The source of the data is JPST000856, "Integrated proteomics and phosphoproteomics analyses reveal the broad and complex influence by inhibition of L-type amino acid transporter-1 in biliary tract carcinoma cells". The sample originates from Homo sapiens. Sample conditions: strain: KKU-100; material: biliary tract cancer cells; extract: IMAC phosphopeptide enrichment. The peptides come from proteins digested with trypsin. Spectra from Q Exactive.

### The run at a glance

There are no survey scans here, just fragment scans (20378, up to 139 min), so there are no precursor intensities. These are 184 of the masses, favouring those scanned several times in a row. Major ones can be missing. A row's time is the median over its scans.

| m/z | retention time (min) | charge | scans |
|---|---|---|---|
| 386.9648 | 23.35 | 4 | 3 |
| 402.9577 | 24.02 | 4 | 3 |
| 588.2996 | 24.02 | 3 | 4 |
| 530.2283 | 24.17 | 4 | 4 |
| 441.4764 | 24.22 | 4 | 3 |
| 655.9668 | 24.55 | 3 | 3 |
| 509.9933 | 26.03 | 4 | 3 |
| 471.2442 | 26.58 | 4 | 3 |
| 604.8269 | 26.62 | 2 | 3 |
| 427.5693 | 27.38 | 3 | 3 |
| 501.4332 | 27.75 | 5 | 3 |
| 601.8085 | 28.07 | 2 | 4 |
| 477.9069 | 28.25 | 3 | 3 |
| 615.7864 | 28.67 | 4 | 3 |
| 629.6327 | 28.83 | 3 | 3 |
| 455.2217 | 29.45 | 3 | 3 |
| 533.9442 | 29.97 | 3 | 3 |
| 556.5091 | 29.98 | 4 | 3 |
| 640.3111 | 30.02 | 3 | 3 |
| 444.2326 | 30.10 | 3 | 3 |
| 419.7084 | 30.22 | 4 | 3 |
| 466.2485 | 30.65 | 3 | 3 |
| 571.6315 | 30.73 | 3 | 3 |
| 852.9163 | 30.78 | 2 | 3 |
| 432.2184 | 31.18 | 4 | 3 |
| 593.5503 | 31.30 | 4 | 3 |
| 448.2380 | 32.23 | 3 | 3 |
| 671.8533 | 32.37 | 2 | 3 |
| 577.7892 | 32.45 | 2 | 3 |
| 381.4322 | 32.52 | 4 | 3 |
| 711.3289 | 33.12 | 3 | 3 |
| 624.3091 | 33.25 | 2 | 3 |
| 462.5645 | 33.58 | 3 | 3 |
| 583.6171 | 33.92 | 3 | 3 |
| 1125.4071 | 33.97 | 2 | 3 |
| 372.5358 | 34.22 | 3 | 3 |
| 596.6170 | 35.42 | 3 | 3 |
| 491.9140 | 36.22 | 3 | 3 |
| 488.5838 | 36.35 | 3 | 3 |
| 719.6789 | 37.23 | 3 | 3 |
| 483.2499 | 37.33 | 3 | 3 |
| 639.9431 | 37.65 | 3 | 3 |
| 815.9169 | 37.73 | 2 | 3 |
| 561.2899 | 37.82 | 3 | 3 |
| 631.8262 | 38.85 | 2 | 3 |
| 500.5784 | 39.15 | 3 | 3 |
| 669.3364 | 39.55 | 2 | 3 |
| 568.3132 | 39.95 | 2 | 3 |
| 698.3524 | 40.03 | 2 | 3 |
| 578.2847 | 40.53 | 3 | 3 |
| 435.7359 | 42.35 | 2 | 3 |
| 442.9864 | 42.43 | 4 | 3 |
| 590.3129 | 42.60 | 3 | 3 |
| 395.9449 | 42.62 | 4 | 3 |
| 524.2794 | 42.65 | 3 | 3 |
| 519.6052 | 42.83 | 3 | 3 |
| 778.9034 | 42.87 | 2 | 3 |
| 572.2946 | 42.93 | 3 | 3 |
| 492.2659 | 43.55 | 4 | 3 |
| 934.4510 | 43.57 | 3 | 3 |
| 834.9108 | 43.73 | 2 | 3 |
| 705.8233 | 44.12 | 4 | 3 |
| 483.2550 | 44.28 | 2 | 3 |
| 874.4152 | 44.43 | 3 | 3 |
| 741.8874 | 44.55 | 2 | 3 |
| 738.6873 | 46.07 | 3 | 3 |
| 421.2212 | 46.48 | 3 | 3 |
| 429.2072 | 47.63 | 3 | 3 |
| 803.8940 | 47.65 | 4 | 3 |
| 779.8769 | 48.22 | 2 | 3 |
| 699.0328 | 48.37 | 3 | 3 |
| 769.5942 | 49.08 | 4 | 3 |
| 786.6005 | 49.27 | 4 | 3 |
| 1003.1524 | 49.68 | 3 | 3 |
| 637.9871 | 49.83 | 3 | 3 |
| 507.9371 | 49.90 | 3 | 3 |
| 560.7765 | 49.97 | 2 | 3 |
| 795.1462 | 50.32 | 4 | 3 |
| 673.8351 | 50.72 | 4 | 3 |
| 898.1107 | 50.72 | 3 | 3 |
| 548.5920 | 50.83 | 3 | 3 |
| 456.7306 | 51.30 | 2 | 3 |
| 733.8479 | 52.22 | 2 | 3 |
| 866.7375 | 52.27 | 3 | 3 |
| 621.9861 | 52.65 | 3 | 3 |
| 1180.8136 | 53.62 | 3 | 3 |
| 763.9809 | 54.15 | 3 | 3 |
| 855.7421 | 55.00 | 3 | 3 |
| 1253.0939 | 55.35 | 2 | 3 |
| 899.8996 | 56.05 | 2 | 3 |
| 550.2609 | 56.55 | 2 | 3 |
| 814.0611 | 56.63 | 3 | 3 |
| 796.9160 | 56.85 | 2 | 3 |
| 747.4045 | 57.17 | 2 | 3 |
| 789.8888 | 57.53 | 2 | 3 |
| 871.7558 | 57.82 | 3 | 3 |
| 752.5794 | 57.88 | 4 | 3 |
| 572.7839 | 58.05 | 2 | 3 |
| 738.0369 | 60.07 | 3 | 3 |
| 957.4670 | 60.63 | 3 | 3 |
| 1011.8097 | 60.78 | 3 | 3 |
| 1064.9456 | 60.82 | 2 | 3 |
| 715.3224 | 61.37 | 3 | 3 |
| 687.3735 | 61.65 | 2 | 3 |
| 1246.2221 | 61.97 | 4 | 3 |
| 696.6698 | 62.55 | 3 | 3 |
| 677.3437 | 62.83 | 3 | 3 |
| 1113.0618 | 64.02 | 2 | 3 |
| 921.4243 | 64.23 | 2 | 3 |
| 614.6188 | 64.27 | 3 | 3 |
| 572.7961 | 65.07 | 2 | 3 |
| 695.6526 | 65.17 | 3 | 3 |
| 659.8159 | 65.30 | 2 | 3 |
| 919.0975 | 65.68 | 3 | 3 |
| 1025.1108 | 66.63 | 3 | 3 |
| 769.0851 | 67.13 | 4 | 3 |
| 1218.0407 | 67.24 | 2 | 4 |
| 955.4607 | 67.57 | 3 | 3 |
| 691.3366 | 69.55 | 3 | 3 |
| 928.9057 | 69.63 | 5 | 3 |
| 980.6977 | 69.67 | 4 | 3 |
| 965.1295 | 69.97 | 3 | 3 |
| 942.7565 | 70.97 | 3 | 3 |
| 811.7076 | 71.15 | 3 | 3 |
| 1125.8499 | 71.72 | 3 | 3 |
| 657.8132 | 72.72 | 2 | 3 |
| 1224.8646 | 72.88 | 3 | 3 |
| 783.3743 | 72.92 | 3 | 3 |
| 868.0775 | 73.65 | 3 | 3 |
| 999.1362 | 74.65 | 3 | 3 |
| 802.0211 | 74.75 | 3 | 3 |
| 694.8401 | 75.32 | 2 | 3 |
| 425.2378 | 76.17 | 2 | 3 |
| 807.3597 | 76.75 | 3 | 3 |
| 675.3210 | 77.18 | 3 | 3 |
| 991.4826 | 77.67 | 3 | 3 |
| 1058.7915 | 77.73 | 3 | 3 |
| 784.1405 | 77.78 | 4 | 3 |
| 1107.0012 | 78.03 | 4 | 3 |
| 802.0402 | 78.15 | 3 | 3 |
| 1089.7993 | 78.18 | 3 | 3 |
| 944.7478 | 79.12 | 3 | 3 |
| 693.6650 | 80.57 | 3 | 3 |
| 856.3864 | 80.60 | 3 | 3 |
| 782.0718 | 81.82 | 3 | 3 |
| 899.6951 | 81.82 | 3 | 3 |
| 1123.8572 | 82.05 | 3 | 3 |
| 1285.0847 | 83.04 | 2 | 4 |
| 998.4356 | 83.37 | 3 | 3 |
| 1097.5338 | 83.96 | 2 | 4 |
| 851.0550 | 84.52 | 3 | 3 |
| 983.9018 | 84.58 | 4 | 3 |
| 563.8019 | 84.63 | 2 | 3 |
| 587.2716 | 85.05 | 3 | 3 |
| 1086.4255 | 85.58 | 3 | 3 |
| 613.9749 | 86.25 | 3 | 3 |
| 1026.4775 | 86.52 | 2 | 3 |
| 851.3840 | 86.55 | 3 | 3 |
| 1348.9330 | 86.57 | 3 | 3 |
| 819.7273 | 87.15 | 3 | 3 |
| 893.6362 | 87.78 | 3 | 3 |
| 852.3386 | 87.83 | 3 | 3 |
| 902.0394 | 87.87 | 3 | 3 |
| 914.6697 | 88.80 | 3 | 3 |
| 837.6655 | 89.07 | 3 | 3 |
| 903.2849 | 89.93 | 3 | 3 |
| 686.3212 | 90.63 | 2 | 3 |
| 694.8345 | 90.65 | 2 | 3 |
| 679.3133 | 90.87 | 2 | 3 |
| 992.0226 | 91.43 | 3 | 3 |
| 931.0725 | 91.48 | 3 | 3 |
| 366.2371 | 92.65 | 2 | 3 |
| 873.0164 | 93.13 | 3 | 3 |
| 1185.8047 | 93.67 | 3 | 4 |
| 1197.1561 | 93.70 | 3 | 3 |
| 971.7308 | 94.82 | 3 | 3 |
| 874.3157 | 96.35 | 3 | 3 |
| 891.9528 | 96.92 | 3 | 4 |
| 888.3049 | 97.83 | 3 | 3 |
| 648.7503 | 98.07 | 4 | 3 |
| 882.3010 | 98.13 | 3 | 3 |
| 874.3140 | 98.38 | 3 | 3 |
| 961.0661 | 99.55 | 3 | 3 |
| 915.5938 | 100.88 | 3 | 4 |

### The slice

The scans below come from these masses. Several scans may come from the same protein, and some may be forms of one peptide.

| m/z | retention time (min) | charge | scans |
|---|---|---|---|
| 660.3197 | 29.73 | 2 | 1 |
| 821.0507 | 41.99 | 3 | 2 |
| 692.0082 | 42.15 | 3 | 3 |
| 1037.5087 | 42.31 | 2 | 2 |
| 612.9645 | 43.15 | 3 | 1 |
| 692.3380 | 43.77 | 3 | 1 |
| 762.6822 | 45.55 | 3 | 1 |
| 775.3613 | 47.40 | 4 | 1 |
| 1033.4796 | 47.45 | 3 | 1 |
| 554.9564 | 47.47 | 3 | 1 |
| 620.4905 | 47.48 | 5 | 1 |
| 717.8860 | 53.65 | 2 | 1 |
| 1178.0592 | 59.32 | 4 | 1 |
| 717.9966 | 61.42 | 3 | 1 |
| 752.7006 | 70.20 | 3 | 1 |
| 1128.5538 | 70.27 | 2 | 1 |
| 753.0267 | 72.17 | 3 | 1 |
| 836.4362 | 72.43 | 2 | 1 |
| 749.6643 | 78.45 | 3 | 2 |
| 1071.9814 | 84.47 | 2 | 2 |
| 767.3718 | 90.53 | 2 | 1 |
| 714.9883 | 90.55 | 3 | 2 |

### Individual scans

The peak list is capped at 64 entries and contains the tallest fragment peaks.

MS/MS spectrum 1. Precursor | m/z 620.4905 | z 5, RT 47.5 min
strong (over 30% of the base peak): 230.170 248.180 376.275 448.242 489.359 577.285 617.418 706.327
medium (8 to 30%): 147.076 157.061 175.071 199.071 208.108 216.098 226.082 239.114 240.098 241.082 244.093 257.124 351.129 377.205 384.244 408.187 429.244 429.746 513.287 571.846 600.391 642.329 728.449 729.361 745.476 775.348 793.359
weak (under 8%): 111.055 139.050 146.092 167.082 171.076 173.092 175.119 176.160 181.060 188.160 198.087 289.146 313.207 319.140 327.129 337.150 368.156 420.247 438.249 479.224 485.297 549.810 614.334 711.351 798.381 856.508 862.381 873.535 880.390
Labelled peaks:
376.275: y1
489.359: y2
617.418: y3
745.476: y4
873.535: y5
377.205: b1
448.242: b2
577.285: b3
706.327: b4
793.359: b5
880.390: b6
600.391: y3-NH3
728.449: y4-NH3
856.508: y5-NH3
384.244: b2-CH4SO
513.287: b3-CH4SO
642.329: b4-CH4SO
729.361: b5-CH4SO
775.348: b5-H2O
862.381: b6-H2O
420.247: a2
147.076: int. SS-CO
157.061: int. SS-H2O
173.092: int. TA
175.071: int. SS
198.087: int. SQ-H2O
216.098: int. SQ
257.124: int. QQ
230.170: cleaved tag
Leading candidate: [TMT6plex]-M[Oxidation]AEESSSSSSSSS[Phospho]PTAATSQQQQLK[TMT6plex]
Estimated probability: 25%
Alternatives: [TMT6plex]-M[Oxidation]AEESSS[Phospho]SSSSSSPTAATSQQQQLK[TMT6plex], probability 15%; [TMT6plex]-M[Oxidation]AEESSSS[Phospho]SSSSSPTAATSQQQQLK[TMT6plex], probability 10%; [TMT6plex]-M[Oxidation]AEESSSSS[Phospho]SSSSPTAATSQQQQLK[TMT6plex], probability 5%
The site of the modification is ambiguous.
Source protein: Cullin-4B (CUL4B, Q13620), if the peptide is right

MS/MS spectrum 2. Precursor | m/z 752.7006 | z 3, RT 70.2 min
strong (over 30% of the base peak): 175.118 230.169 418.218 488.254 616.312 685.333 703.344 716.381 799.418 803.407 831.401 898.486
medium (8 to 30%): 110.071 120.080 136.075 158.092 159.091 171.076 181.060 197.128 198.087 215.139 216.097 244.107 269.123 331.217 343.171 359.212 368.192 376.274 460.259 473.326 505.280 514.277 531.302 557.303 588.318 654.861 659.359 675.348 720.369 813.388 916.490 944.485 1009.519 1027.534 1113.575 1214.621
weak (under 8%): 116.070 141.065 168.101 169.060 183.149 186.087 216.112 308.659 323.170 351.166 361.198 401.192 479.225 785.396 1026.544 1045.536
Labelled peaks:
175.118: y1
361.198: y2
418.218: y3
531.302: y4
659.359: y5
716.381: y6
359.212: b1
488.254: b2
616.312: b3
703.344: b4
831.401: b5
944.485: b6
1045.536: b7
158.092: y1-NH3
401.192: y3-NH3
514.277: y4-NH3
799.418: y7-H3PO4
898.486: y8-H3PO4
1026.544: y9-H3PO4
1113.575: y10-H3PO4
1214.621: y11-H3PO4
685.333: b4-H2O
813.388: b5-H2O
331.217: a1
460.259: a2
588.318: a3
675.348: a4
803.407: a5
916.490: a6
186.087: int. GQ
197.128: int. IT-H2O
198.087: int. QS-H2O
215.139: int. IT
216.097: int. QS
216.112: int. GW-CO
244.107: int. GW
159.091: immonium W
230.169: cleaved tag
Leading candidate: [TMT6plex]-EEQSQITSQVT[Phospho]GQIGWR
Estimated probability: 99%
Source protein: AP-2 complex subunit mu (AP2M1, Q96CW1)

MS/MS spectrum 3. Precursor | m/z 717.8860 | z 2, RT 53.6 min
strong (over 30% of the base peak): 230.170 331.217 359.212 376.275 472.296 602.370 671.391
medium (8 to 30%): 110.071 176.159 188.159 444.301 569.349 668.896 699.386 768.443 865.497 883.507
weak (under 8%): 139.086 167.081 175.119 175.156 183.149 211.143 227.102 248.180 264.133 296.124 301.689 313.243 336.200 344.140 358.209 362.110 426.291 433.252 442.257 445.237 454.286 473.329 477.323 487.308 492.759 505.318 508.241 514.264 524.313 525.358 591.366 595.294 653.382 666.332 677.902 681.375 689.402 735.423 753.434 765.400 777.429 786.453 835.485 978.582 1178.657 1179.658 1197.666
Labelled peaks:
376.275: y1
505.318: y2
602.370: y3
359.212: b1
472.296: b2
569.349: b3
487.308: y2-H2O
671.391: y4-H3PO4
336.200: y4-H3PO4²⁺
768.443: y5-H3PO4
865.497: y6-H3PO4
433.252: y6-H3PO4²⁺
978.582: y7-H3PO4
454.286: b2-H2O
735.423: b5-H3PO4
331.217: a1
444.301: a2
668.896: precursor-H3PO4²⁺
183.149: int. LP-CO
211.143: int. LP
227.102: int. PE
362.110: int. PPS[Phospho]
230.170: cleaved tag
Leading candidate: [TMT6plex]-ELPPS[Phospho]PEK[TMT6plex]
Estimated probability: 99%
Source protein: Microtubule-associated protein 4 (MAP4, P27816)

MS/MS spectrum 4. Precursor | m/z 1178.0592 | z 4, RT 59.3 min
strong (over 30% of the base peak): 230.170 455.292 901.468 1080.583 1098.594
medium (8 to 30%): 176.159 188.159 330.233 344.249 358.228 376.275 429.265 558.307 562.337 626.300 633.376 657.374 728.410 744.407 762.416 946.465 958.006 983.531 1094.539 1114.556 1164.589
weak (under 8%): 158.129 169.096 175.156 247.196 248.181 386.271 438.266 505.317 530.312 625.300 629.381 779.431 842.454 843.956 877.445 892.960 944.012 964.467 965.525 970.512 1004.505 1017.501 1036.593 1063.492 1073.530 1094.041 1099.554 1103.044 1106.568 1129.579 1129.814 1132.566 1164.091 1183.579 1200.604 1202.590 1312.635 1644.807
Labelled peaks:
376.275: y1
505.317: y2
562.337: y3
633.376: y4
762.416: y5
877.445: y6
358.228: b1
429.265: b2
558.307: b3
657.374: b4
728.410: b5
842.454: b6
970.512: b7
1099.554: b8
1200.604: b9
779.431: b10²⁺
843.956: b11²⁺
901.468: b12²⁺
958.006: b13²⁺
1106.568: b16²⁺
744.407: y5-H2O
946.465: y7-H3PO4
1017.501: y8-H3PO4
1114.556: y9-H3PO4
1183.579: b9-NH3
892.960: b12-NH3²⁺
330.233: a1
530.312: a3
629.381: a4
169.096: int. PA
230.170: cleaved tag
Leading candidate: [TMT6plex]-QAEVANQETK[TMT6plex]EDLPAENGETK[TMT6plex]TEES[Phospho]PAS[Phospho]DEAGEK[TMT6plex] picked at isotope +1
Estimated probability: 35%
Alternatives: [TMT6plex]-QAEVANQETK[TMT6plex]EDLPAENGETK[TMT6plex]T[Phospho]EES[Phospho]PASDEAGEK[TMT6plex] picked at isotope +1, probability 20%; [TMT6plex]-QAEVANQETK[TMT6plex]EDLPAENGET[Phospho]K[TMT6plex]TEES[Phospho]PASDEAGEK[TMT6plex] picked at isotope +1, probability 15%; [TMT6plex]-QAEVANQETK[TMT6plex]EDLPAEN[Deamidated]GET[Phospho]K[TMT6plex]T[Phospho]EESPASDEAGEK[TMT6plex], probability 10%
Source protein: Non-histone chromosomal protein HMG-14 (HMGN1, P05114)

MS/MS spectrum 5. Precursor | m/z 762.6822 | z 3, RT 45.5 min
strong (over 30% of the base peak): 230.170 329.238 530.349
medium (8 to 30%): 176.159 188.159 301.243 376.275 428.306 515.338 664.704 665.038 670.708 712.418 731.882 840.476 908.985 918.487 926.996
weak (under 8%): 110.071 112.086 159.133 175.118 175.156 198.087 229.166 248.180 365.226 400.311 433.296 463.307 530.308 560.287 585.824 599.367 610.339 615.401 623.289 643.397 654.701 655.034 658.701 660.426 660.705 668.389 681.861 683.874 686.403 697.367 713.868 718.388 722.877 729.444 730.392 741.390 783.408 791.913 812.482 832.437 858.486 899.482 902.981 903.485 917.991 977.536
Labelled peaks:
376.275: y1
433.296: y2
530.349: y3
329.238: b1
428.306: b2
515.338: b3
643.397: b4
858.486: b6
599.367: y4-H3PO4
686.403: y5-H3PO4
712.418: b5-H2O
840.476: b6-H2O
301.243: a1
400.311: a2
615.401: a4
112.086: immonium R-NH3
230.170: cleaved tag
Leading candidate: [TMT6plex]-VVSQSQPGS[Phospho]RS[Phospho]SS[Phospho]PGK[TMT6plex]
Estimated probability: 55%
Alternatives: [TMT6plex]-VVSQS[Phospho]QPGSRS[Phospho]SS[Phospho]PGK[TMT6plex], probability 10%; [TMT6plex]-VVSQS[Phospho]QPGS[Phospho]RSSS[Phospho]PGK[TMT6plex], probability 10%; [TMT6plex]-VVSQSQPGSRS[Phospho]S[Phospho]S[Phospho]PGK[TMT6plex], probability 5%
The site of the modification is ambiguous.
Source protein: Isoform 4 of CLIP-associating protein 1 (CLASP1, Q7Z460-4)

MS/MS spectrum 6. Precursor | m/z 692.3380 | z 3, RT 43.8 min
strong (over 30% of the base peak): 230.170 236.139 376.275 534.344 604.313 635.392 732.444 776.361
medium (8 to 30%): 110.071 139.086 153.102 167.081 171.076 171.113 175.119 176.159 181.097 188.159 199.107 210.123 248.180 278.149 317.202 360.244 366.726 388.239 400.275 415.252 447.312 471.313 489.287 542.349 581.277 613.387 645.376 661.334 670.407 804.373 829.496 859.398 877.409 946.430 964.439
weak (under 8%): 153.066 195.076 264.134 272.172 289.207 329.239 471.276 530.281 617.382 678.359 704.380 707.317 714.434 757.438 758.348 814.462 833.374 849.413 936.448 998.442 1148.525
Labelled peaks:
376.275: y1
447.312: y2
534.344: y3
635.392: y4
732.444: y5
366.726: y5²⁺
829.496: y6
415.252: y6²⁺
317.202: b1
388.239: b2
489.287: b3
604.313: b4
661.334: b5
776.361: b6
617.382: y4-H2O
714.434: y5-H2O
471.276: b3-H2O
758.348: b6-H2O
859.398: b7-H3PO4
946.430: b8-H3PO4
1148.525: b10-H3PO4
289.207: a1
360.244: a2
171.113: int. TP-CO
181.097: int. TP-H2O
199.107: int. TP
230.170: cleaved tag
Leading candidate: [TMT6plex]-SATDGN[Deamidated]T[Phospho]STTPPTSAK[TMT6plex]
Estimated probability: 90%
Source protein: Cullin-4B (CUL4B, Q13620)

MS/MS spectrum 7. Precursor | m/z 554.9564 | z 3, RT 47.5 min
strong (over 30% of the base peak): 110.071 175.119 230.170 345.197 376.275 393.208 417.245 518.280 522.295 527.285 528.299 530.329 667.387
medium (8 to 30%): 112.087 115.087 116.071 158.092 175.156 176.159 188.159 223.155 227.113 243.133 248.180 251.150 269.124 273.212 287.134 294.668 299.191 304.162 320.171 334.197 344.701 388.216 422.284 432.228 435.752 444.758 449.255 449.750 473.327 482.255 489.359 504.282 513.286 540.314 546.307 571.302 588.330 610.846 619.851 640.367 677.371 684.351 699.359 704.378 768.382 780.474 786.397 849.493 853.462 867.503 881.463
Labelled peaks:
175.119: y1
304.162: y2
417.245: y3
530.329: y4
667.387: y5
334.197: y5²⁺
780.474: y6
345.197: b1
432.228: b2
588.330: b3
294.668: b3²⁺
158.092: y1-NH3
287.134: y2-NH3
849.493: y7-H3PO4
610.846: y10-H3PO4²⁺
571.302: b3-NH3
699.359: b4-NH3
393.208: b5-H3PO4²⁺
449.750: b6-H3PO4²⁺
518.280: b7-H3PO4²⁺
522.295: precursor-H3PO4³⁺
223.155: int. IH-CO
243.133: int. LE
251.150: int. IH
110.071: immonium H
112.087: immonium R-NH3
230.170: cleaved tag
Leading candidate: [TMT6plex]-DSRQS[Phospho]IHILER
Estimated probability: 99%
Source protein: Oxysterol-binding protein-related protein 6 (OSBPL6, Q9BZF3)

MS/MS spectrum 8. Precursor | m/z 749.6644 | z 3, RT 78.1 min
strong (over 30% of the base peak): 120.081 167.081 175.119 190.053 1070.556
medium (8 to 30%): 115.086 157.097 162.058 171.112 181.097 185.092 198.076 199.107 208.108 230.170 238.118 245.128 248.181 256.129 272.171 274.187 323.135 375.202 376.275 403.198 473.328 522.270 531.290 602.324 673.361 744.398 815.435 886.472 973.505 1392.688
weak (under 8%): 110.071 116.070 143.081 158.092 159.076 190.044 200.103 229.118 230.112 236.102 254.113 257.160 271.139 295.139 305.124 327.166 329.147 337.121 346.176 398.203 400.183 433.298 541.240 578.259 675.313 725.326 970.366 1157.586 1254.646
Labelled peaks:
175.119: y1
274.187: y2
531.290: y4
602.324: y5
673.361: y6
744.398: y7
815.435: y8
886.472: y9
973.505: y10
1070.556: y11
1157.586: y12
1254.646: y13
190.053: b1
337.121: b2
158.092: y1-NH3
257.160: y2-NH3
675.313: b6-CH4SO
162.058: a1
115.086: int. AA-CO
143.081: int. AA
157.097: int. PS-CO
159.076: int. TG
167.081: int. PS-H2O
171.112: int. PT-CO
181.097: int. PT-H2O
185.092: int. PS
199.107: int. PT
200.103: int. AQ
229.118: int. EV
230.112: int. SAA
238.118: int. PTG-H2O
245.128: int. FP
256.129: int. PTG
271.139: int. AAQ
327.166: int. PSAA
329.147: int. AQE
346.176: int. FPT
398.203: int. PSAAA
400.183: int. AAQE
403.198: int. FPTG
120.081: immonium F
Leading candidate: [Acetyl]-M[Oxidation]FPTGFSS[Phospho]PSPSAAAAAQEVR
Estimated probability: 65%
Alternatives: [Acetyl]-M[Oxidation]FPTGFS[Phospho]SPSPSAAAAAQEVR, probability 20%; [Acetyl]-M[Oxidation]FPT[Phospho]GFSSPSPSAAAAAQEVR, probability 10%
The site of the modification is ambiguous.
Source protein: a variant or close relative of Cullin-4B (CUL4B, Q13620)

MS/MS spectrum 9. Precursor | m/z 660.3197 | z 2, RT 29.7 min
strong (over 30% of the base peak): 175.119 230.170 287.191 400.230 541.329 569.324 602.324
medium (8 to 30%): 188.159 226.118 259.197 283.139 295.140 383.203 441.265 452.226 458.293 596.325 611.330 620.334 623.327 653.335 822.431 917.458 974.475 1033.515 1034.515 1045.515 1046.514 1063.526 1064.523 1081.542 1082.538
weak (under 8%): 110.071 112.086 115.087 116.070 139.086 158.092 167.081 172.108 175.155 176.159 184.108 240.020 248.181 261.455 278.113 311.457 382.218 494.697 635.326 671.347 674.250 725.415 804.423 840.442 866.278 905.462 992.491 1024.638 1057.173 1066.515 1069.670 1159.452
Labelled peaks:
175.119: y1
400.230: y3
287.191: b1
441.265: b3
569.324: b4
158.092: y1-NH3
382.218: y3-H2O
383.203: y3-NH3
653.335: y6-H3PO4
822.431: b7-H3PO4
259.197: a1
541.329: a4
611.330: precursor-H3PO4²⁺
283.139: int. PGQ
112.086: immonium R-NH3
230.170: cleaved tag
Leading candidate: [TMT6plex]-GPGQPSS[Phospho]PQR
Estimated probability: 95%
Source protein: CD2 antigen cytoplasmic tail-binding protein 2 (CD2BP2, O95400)

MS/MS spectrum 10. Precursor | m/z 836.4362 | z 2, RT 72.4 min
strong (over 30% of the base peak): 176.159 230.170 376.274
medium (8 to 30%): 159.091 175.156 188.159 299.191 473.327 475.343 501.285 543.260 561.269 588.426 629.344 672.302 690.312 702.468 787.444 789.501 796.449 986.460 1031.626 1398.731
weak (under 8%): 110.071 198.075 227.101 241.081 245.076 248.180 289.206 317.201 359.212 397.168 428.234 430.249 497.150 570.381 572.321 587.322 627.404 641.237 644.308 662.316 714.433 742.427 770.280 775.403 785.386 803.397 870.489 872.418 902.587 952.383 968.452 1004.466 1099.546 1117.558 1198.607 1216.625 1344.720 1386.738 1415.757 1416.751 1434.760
Labelled peaks:
376.274: y1
475.343: y2
588.426: y3
702.468: y4
789.501: y5
902.587: y6
1031.626: y7
397.168: b1
641.237: b3
770.280: b4
629.344: y9-H2O²⁺
428.234: b2-H3PO4
543.260: b3-H3PO4
672.302: b4-H3PO4
785.386: b5-H3PO4
872.418: b6-H3PO4
952.383: b6-H2O
986.460: b7-H3PO4
1099.546: b8-H3PO4
1198.607: b9-H3PO4
787.444: precursor-H3PO4²⁺
230.170: cleaved tag
Leading candidate: [TMT6plex]-S[Phospho]EDEISNLVK[TMT6plex]
Estimated probability: 99%
Source protein: Acetyl-CoA carboxylase 1 (ACACA, Q13085)

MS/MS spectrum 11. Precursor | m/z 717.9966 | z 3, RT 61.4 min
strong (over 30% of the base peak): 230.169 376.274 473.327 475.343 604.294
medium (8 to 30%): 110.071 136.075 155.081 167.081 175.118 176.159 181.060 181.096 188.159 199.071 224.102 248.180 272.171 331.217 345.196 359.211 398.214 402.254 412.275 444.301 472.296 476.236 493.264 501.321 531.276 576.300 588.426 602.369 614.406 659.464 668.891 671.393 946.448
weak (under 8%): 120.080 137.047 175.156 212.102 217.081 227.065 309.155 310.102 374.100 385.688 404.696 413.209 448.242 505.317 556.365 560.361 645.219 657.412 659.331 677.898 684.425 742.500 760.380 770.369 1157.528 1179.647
Labelled peaks:
376.274: y1
475.343: y2
588.426: y3
659.464: y4
345.196: b1
476.236: b2
604.294: b3
742.500: y5-CH4SO
770.369: b5-H3PO4
448.242: a2
576.300: a3
230.169: cleaved tag
Leading candidate: [TMT6plex]-DMQPS[Phospho]M[Oxidation]ESDM[Oxidation]ALVK[TMT6plex]
Estimated probability: 90%
Alternatives: [TMT6plex]-DMQPSM[Oxidation]ES[Phospho]DM[Oxidation]ALVK[TMT6plex], probability 5%
The site of the modification is ambiguous.
Source protein: Microtubule-associated protein 4 (MAP4, P27816)

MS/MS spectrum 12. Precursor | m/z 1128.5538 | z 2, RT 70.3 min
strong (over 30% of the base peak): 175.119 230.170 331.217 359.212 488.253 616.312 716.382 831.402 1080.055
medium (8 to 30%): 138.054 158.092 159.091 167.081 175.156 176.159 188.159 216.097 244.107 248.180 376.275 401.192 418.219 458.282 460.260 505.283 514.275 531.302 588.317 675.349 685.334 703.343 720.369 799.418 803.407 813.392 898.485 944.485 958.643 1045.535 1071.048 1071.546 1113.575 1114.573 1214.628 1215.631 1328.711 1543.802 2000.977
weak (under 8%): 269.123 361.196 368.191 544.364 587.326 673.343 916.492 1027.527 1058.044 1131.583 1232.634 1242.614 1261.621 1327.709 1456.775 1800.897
Same neutral mass as scan 2, at another charge and at about the same time. The peaks in common include scan 2's b5, b6, b7, y1, y2, y3, y4 and y6.
Labelled peaks:
175.119: y1
361.196: y2
418.219: y3
531.302: y4
716.382: y6
359.212: b1
488.253: b2
616.312: b3
703.343: b4
831.402: b5
944.485: b6
1045.535: b7
158.092: y1-NH3
401.192: y3-NH3
514.275: y4-NH3
799.418: y7-H3PO4
898.485: y8-H3PO4
1113.575: y10-H3PO4
1214.628: y11-H3PO4
1327.709: y12-H3PO4
685.334: b4-H2O
813.392: b5-H2O
1027.527: b7-H2O
1242.614: b9-H2O
331.217: a1
460.260: a2
588.317: a3
675.349: a4
803.407: a5
916.492: a6
216.097: int. QS
244.107: int. GW
159.091: immonium W
230.170: cleaved tag
1215.631: y11-H3PO4 isotope
1328.711: y12-H3PO4 isotope
Leading candidate: [TMT6plex]-EEQSQITSQVT[Phospho]GQIGWR
Estimated probability: 85%
Alternatives: [TMT6plex]-EEQSQITS[Phospho]QVTGQIGWR, probability 5%
The site of the modification is ambiguous.
Source protein: AP-2 complex subunit mu (AP2M1, Q96CW1)

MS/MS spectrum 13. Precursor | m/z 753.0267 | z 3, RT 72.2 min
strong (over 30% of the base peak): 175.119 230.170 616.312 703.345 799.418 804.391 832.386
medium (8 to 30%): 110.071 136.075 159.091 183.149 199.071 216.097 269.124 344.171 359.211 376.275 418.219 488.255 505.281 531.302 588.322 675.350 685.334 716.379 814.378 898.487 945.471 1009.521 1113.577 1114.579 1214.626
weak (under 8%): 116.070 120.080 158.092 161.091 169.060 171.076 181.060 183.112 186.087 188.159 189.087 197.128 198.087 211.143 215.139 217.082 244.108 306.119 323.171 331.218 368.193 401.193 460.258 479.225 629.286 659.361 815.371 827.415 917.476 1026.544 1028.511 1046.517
Compared with scan 12, the neutral mass is about 0.97 Da heavier. Recurring here: that scan's b1, b2, b3, b4, y1, y3, y4 and y6. Shifted by that mass: that scan's b5 to 832.386, b6 to 945.471.
Labelled peaks:
175.119: y1
418.219: y3
531.302: y4
659.361: y5
716.379: y6
359.211: b1
488.255: b2
616.312: b3
703.345: b4
832.386: b5
945.471: b6
158.092: y1-NH3
344.171: y2-NH3
401.193: y3-NH3
799.418: y7-H2O
898.487: y8-H2O
1026.544: y9-H2O
1113.577: y10-H2O
1214.626: y11-H3PO4
685.334: b4-H2O
814.378: b5-H2O
1028.511: b7-H3PO4
331.218: a1
460.258: a2
588.322: a3
675.350: a4
804.391: a5
917.476: a6
186.087: int. GQ
189.087: int. SQ[Deamidated]-CO
198.087: int. QS-H2O
199.071: int. SQ[Deamidated]-H2O
216.097: int. QS
217.082: int. SQ[Deamidated]
244.108: int. GW
159.091: immonium W
230.170: cleaved tag
1114.579: y10-H2O isotope
Leading candidate: [TMT6plex]-EEQSQ[Deamidated]IT[Phospho]SQVTGQIGWR
Estimated probability: 80%
Alternatives: [TMT6plex]-EEQSQITSQVT[Phospho]GQIGWR picked at isotope +1, probability 10%
Source protein: AP-2 complex subunit mu (AP2M1, Q96CW1)

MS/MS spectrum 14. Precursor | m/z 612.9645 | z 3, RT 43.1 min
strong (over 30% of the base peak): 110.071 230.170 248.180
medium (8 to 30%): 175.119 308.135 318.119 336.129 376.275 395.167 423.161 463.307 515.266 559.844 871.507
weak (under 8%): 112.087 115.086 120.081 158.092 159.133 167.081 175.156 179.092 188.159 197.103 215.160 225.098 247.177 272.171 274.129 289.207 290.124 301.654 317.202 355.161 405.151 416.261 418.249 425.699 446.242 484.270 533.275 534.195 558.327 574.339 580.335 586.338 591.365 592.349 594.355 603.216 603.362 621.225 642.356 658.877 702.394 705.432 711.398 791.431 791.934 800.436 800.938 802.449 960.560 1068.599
Labelled peaks: no ion series assigned
Leading candidate: no reliable match

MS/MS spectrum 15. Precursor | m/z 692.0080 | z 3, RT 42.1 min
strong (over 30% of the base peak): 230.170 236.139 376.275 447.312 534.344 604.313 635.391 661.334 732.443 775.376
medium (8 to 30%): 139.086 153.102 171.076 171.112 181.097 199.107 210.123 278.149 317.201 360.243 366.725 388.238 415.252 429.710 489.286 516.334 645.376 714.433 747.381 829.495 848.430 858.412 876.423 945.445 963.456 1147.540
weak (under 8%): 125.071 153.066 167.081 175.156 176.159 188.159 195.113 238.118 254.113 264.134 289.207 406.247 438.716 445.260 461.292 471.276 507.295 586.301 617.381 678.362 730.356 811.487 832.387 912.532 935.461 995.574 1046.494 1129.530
Relative to scan 6, the neutral mass is about 0.99 Da lighter. Recurring here: that scan's y1, y2, y3, y4, y5, y5²⁺, y6 and y6²⁺. Moved by the same mass: scan 6's b6 to 775.376.
Labelled peaks:
376.275: y1
447.312: y2
534.344: y3
635.391: y4
732.443: y5
366.725: y5²⁺
829.495: y6
415.252: y6²⁺
317.201: b1
388.238: b2
489.286: b3
604.313: b4
661.334: b5
775.376: b6
876.423: b7
963.456: b8
516.334: y3-H2O
617.381: y4-H2O
714.433: y5-H2O
811.487: y6-H2O
406.247: y6-H2O²⁺
912.532: y7-H3PO4
507.295: y8-H3PO4²⁺
471.276: b3-H2O
586.301: b4-H2O
858.412: b7-H2O
945.445: b8-H2O
1046.494: b9-H2O
1147.540: b10-H3PO4
289.207: a1
360.243: a2
461.292: a3
747.381: a6
848.430: a7
935.461: a8
171.112: int. PT-CO
181.097: int. PT-H2O
195.113: int. PP
199.107: int. PT
230.170: cleaved tag
Leading candidate: [TMT6plex]-SATDGNTSTT[Phospho]PPTSAK[TMT6plex]
Estimated probability: 95%
Source protein: Cullin-4B (CUL4B, Q13620)

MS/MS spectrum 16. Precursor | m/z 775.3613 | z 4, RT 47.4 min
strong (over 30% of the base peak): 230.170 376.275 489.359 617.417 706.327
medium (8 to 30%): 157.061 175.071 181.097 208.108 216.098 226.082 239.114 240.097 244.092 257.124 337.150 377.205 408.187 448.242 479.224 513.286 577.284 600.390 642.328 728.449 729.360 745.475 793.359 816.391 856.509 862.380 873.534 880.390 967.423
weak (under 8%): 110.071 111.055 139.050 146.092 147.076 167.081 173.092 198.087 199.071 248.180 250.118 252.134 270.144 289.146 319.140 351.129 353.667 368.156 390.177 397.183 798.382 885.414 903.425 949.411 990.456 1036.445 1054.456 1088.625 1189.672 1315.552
Labelled peaks:
376.275: y1
489.359: y2
617.417: y3
745.475: y4
873.534: y5
1088.625: y7
1189.672: y8
377.205: b1
448.242: b2
577.284: b3
706.327: b4
793.359: b5
880.390: b6
967.423: b7
1054.456: b8
1315.552: b11
600.390: y3-NH3
728.449: y4-NH3
856.509: y5-NH3
513.286: b3-CH4SO
642.328: b4-CH4SO
729.360: b5-CH4SO
816.391: b6-CH4SO
862.380: b6-H2O
903.425: b7-CH4SO
949.411: b7-H2O
990.456: b8-CH4SO
1036.445: b8-H2O
147.076: int. SS-CO
157.061: int. SS-H2O
173.092: int. TA
175.071: int. SS
198.087: int. SQ-H2O
216.098: int. SQ
252.134: int. PTA-H2O
257.124: int. QQ
270.144: int. PTA
230.170: cleaved tag
Leading candidate: [TMT6plex]-M[Oxidation]AEESSSSSSSSS[Phospho]PTAATSQQQQLK[TMT6plex]
Estimated probability: 60%
Alternatives: [TMT6plex]-M[Oxidation]AEESSSSSSSS[Phospho]SPTAATSQQQQLK[TMT6plex], probability 10%; [TMT6plex]-M[Oxidation]AEESSSSSSSSSPT[Phospho]AATSQQQQLK[TMT6plex], probability 10%
The site of the modification is ambiguous.
Source protein: Cullin-4B (CUL4B, Q13620)

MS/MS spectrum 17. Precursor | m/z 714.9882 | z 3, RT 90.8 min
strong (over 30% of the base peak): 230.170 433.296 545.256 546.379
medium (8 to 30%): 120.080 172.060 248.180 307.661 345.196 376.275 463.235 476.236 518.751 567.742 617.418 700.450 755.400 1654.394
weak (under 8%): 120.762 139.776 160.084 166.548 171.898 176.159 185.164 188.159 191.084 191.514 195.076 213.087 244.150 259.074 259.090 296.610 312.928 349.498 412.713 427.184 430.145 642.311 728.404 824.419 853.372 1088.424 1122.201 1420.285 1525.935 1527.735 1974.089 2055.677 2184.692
Labelled peaks:
376.275: y1
433.296: y2
546.379: y3
617.418: y4
345.196: b1
476.236: b2
853.372: b5
700.450: y5-CH4SO
545.256: b3-H3PO4
642.311: b4-H3PO4
755.400: b5-H3PO4
230.170: cleaved tag
Leading candidate: [TMT6plex]-DMS[Phospho]PLSET[Phospho]EM[Oxidation]ALGK[TMT6plex]
Estimated probability: 60%
Alternatives: [TMT6plex]-DMS[Phospho]PLS[Phospho]ETEM[Oxidation]ALGK[TMT6plex], probability 35%
The site of the modification is ambiguous.
Source protein: Microtubule-associated protein 4 (MAP4, P27816)

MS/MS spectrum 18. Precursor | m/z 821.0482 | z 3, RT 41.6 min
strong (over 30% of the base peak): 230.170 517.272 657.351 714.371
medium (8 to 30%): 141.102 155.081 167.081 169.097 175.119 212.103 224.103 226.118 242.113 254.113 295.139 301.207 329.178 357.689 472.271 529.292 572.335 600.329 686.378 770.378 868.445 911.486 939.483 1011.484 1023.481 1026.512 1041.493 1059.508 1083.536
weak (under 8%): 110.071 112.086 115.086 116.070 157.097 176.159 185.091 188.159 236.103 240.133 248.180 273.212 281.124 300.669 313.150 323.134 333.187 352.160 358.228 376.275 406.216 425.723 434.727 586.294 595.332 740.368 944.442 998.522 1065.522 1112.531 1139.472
Labelled peaks:
175.119: y1
333.187: y3
517.272: y5
1139.472: y11
301.207: b1
358.228: b2
472.271: b4
529.292: b5
600.329: b6
657.351: b7
714.371: b8
868.445: b10
939.483: b11
1026.512: b12
1083.536: b13
586.294: y6-H3PO4
770.378: y8-H3PO4
944.442: y10-H3PO4
1041.493: y11-H3PO4
1112.531: y12-H3PO4
1065.522: b13-H2O
273.212: a1
572.335: a6
686.378: a8
911.486: a11
998.522: a12
141.102: int. PA-CO
155.081: int. GP
157.097: int. PS-CO
167.081: int. PS-H2O
169.097: int. PA
185.091: int. PS
212.103: int. GGP
224.103: int. SGP-H2O
226.118: int. PGA
240.133: int. PAA
242.113: int. SGP
313.150: int. PGAS
112.086: immonium R-NH3
230.170: cleaved tag
Leading candidate: [TMT6plex]-AGGGGAGGPGASGPAAPSSPSS[Phospho]PSSAR
Estimated probability: 95%
Source protein: Ubiquitin carboxyl-terminal hydrolase 31 (USP31, Q70CQ4)

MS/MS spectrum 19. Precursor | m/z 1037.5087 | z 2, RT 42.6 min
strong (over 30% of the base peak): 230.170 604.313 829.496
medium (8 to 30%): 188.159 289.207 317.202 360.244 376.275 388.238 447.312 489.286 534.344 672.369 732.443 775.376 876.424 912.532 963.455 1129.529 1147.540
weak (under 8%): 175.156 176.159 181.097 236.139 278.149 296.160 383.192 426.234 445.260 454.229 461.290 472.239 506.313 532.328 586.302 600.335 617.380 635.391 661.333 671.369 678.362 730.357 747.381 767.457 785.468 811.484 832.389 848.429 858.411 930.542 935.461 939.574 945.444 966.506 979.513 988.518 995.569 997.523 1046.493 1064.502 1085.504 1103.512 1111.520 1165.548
Same neutral mass as scan 15, in a different charge state and at about the same time. Recurring here: scan 15's b7, b8, y1, y2, y3, y4, y5 and y6.
Labelled peaks:
376.275: y1
447.312: y2
534.344: y3
635.391: y4
732.443: y5
829.496: y6
317.202: b1
388.238: b2
489.286: b3
604.313: b4
661.333: b5
775.376: b6
876.424: b7
963.455: b8
1064.502: b9
617.380: y4-H2O
811.484: y6-H2O
912.532: y7-H3PO4
586.302: b4-H2O
858.411: b7-H2O
945.444: b8-H2O
1046.493: b9-H2O
1147.540: b10-H3PO4
289.207: a1
360.244: a2
461.290: a3
747.381: a6
848.429: a7
935.461: a8
988.518: precursor-H3PO4²⁺
278.149: int. PPT-H2O
296.160: int. PPT
383.192: int. PPTS
454.229: int. PPTSA
230.170: cleaved tag
Leading candidate: [TMT6plex]-SATDGNTSTT[Phospho]PPTSAK[TMT6plex]
Estimated probability: 95%
Source protein: Cullin-4B (CUL4B, Q13620)

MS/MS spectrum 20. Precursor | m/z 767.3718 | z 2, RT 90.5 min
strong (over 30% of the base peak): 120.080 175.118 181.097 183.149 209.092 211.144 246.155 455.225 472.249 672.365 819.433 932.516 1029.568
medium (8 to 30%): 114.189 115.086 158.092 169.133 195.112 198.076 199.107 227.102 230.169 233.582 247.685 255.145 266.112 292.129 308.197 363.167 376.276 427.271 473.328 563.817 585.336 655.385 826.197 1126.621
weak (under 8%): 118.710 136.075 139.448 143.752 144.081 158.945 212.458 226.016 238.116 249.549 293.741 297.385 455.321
Labelled peaks:
175.118: y1
246.155: y2
472.249: y4
585.336: y5
672.365: y6
819.433: y7
932.516: y8
1029.568: y9
1126.621: y10
563.817: y10²⁺
227.102: b2
158.092: y1-NH3
455.225: y4-NH3
209.092: b2-H2O
199.107: a2
183.149: int. PL-CO
195.112: int. PP
211.144: int. PL
308.197: int. PPL
120.080: immonium F
Leading candidate: [Acetyl]-SPT[Phospho]PPLFSLPEAR
Estimated probability: 95%
Source protein: THO complex subunit 1 (THOC1, Q96FV9)

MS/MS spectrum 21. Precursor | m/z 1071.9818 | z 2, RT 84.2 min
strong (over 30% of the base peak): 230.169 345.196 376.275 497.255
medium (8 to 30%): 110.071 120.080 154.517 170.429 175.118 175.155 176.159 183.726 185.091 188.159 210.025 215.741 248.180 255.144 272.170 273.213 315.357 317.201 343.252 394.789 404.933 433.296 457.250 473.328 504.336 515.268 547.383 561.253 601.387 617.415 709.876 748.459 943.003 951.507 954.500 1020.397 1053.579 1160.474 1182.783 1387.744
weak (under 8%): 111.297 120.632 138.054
Labelled peaks:
376.275: y1
433.296: y2
617.415: y4
748.459: y5
345.196: b1
561.253: b3-H3PO4
317.201: a1
230.169: cleaved tag
Leading candidate: [TMT6plex]-DM[Oxidation]S[Phospho]PLS[Phospho]ETEMALGK[TMT6plex]
Estimated probability: 55%
Alternatives: [TMT6plex]-DM[Oxidation]S[Phospho]PLSET[Phospho]EMALGK[TMT6plex], probability 35%
The site of the modification is ambiguous.
Source protein: Microtubule-associated protein 4 (MAP4, P27816)

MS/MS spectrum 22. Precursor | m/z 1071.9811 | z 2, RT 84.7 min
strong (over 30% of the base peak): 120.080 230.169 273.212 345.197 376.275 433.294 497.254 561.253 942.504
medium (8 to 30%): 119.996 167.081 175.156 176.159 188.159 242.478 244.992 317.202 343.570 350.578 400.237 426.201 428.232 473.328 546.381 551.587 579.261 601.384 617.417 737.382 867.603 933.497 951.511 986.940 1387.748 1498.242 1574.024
Labelled peaks:
376.275: y1
433.294: y2
546.381: y3
617.417: y4
345.197: b1
579.261: b3
428.232: b2-CH4SO
561.253: b3-H2O
317.202: a1
230.169: cleaved tag
Leading candidate: [TMT6plex]-DM[Oxidation]SPLS[Phospho]ET[Phospho]EMALGK[TMT6plex]
Estimated probability: 30%
Alternatives: [TMT6plex]-DM[Oxidation]S[Phospho]PLS[Phospho]ETEMALGK[TMT6plex], probability 30%; [TMT6plex]-DM[Oxidation]S[Phospho]PLSET[Phospho]EMALGK[TMT6plex], probability 25%
The site of the modification is ambiguous.
Source protein: Microtubule-associated protein 4 (MAP4, P27816)

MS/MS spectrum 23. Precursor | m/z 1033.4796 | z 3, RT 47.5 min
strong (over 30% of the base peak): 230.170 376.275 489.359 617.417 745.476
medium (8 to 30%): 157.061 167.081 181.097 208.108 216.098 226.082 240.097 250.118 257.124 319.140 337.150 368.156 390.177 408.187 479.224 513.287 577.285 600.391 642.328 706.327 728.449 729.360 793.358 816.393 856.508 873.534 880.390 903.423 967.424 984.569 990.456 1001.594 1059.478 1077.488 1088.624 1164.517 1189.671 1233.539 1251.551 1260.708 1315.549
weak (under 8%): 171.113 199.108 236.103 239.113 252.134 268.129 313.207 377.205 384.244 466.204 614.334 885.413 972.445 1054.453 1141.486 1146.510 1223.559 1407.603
Labelled peaks:
376.275: y1
489.359: y2
617.417: y3
745.476: y4
873.534: y5
1001.594: y6
1088.624: y7
1189.671: y8
1260.708: y9
377.205: b1
577.285: b3
706.327: b4
793.358: b5
880.390: b6
967.424: b7
1054.453: b8
1141.486: b9
1315.549: b11
600.391: y3-NH3
728.449: y4-NH3
856.508: y5-NH3
984.569: y6-NH3
384.244: b2-CH4SO
513.287: b3-CH4SO
642.328: b4-CH4SO
729.360: b5-CH4SO
816.393: b6-CH4SO
903.423: b7-CH4SO
990.456: b8-CH4SO
1077.488: b9-CH4SO
1164.517: b10-CH4SO
1251.551: b11-CH4SO
171.113: int. PT-CO
181.097: int. PT-H2O
199.108: int. PT
216.098: int. SQ
257.124: int. QQ
230.170: cleaved tag
Leading candidate: [TMT6plex]-M[Oxidation]AEESSSSSSSSS[Phospho]PTAATSQQQQLK[TMT6plex]
Estimated probability: 70%
Alternatives: [TMT6plex]-M[Oxidation]AEESSSSSSSS[Phospho]SPTAATSQQQQLK[TMT6plex], probability 15%; [TMT6plex]-M[Oxidation]AEESSSSSSSSSPT[Phospho]AATSQQQQLK[TMT6plex], probability 10%
The site of the modification is ambiguous.
Source protein: Cullin-4B (CUL4B, Q13620)

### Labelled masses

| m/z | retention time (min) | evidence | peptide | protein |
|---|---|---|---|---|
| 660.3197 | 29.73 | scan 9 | [TMT6plex]-GPGQPSS[Phospho]PQR | CD2BP2 |
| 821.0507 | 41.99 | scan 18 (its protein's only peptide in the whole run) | [TMT6plex]-AGGGGAGGPGASGPAAPSSPSS[Phospho]PSSAR | USP31 (rests on one peptide) |
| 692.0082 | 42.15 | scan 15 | [TMT6plex]-SATDGNTSTT[Phospho]PPTSAK[TMT6plex] | CUL4B |
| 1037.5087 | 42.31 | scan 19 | [TMT6plex]-SATDGNTSTT[Phospho]PPTSAK[TMT6plex] | CUL4B |
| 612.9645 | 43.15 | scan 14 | unknown | - |
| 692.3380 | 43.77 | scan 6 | [TMT6plex]-SATDGN[Deamidated]T[Phospho]STTPPTSAK[TMT6plex] | CUL4B |
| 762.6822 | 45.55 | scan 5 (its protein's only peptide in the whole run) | [TMT6plex]-VVSQSQPGS[Phospho]RS[Phospho]SS[Phospho]PGK[TMT6plex] (site uncertain) | CLASP1 (rests on one peptide) |
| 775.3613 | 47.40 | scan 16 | [TMT6plex]-M[Oxidation]AEESSSSSSSSS[Phospho]PTAATSQQQQLK[TMT6plex] (site uncertain) | CUL4B |
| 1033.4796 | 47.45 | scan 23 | [TMT6plex]-M[Oxidation]AEESSSSSSSSS[Phospho]PTAATSQQQQLK[TMT6plex] (site uncertain) | CUL4B |
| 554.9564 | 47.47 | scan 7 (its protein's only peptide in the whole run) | [TMT6plex]-DSRQS[Phospho]IHILER | OSBPL6 (rests on one peptide) |
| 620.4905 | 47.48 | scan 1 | [TMT6plex]-M[Oxidation]AEESSSSSSSSS[Phospho]PTAATSQQQQLK[TMT6plex] (only a guess) | CUL4B, if the peptide is right |
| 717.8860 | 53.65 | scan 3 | [TMT6plex]-ELPPS[Phospho]PEK[TMT6plex] | MAP4 |
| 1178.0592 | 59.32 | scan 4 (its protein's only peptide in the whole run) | [TMT6plex]-QAEVANQETK[TMT6plex]EDLPAENGETK[TMT6plex]TEES[Phospho]PAS[Phospho]DEAGEK[TMT6plex] picked at isotope +1 (modification uncertain) | HMGN1 (rests on one peptide) |
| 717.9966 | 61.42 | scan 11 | [TMT6plex]-DMQPS[Phospho]M[Oxidation]ESDM[Oxidation]ALVK[TMT6plex] (site uncertain) | MAP4 |
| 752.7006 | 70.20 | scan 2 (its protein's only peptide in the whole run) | [TMT6plex]-EEQSQITSQVT[Phospho]GQIGWR | AP2M1 (rests on one peptide) |
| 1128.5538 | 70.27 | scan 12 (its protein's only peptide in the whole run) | [TMT6plex]-EEQSQITSQVT[Phospho]GQIGWR (site uncertain) | AP2M1 (rests on one peptide) |
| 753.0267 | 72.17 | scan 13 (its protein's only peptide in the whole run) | [TMT6plex]-EEQSQ[Deamidated]IT[Phospho]SQVTGQIGWR (modification uncertain) | AP2M1 (rests on one peptide) |
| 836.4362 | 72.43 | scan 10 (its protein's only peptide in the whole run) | [TMT6plex]-S[Phospho]EDEISNLVK[TMT6plex] | ACACA (rests on one peptide) |
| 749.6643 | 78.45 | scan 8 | [Acetyl]-M[Oxidation]FPTGFSS[Phospho]PSPSAAAAAQEVR (site uncertain) | a variant or close relative of CUL4B |
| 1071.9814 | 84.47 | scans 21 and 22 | [TMT6plex]-DM[Oxidation]S[Phospho]PLS[Phospho]ETEMALGK[TMT6plex] (site uncertain) | MAP4 |
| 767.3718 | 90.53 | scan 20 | [Acetyl]-SPT[Phospho]PPLFSLPEAR | THOC1 |
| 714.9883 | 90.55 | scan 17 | [TMT6plex]-DMS[Phospho]PLSET[Phospho]EM[Oxidation]ALGK[TMT6plex] (site uncertain) | MAP4 |

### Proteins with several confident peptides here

- Scans 3, 11, 17, 21 and 22: 3 peptides of Microtubule-associated protein 4 (MAP4, P27816). These scans cover residues 291-304, 505-518 and 692-699 of its 1152 residues.
- Scans 6, 8, 15, 16, 19 and 23: 3 peptides of Cullin-4B (CUL4B, Q13620) or of its close relatives. Scan 1 may belong here too.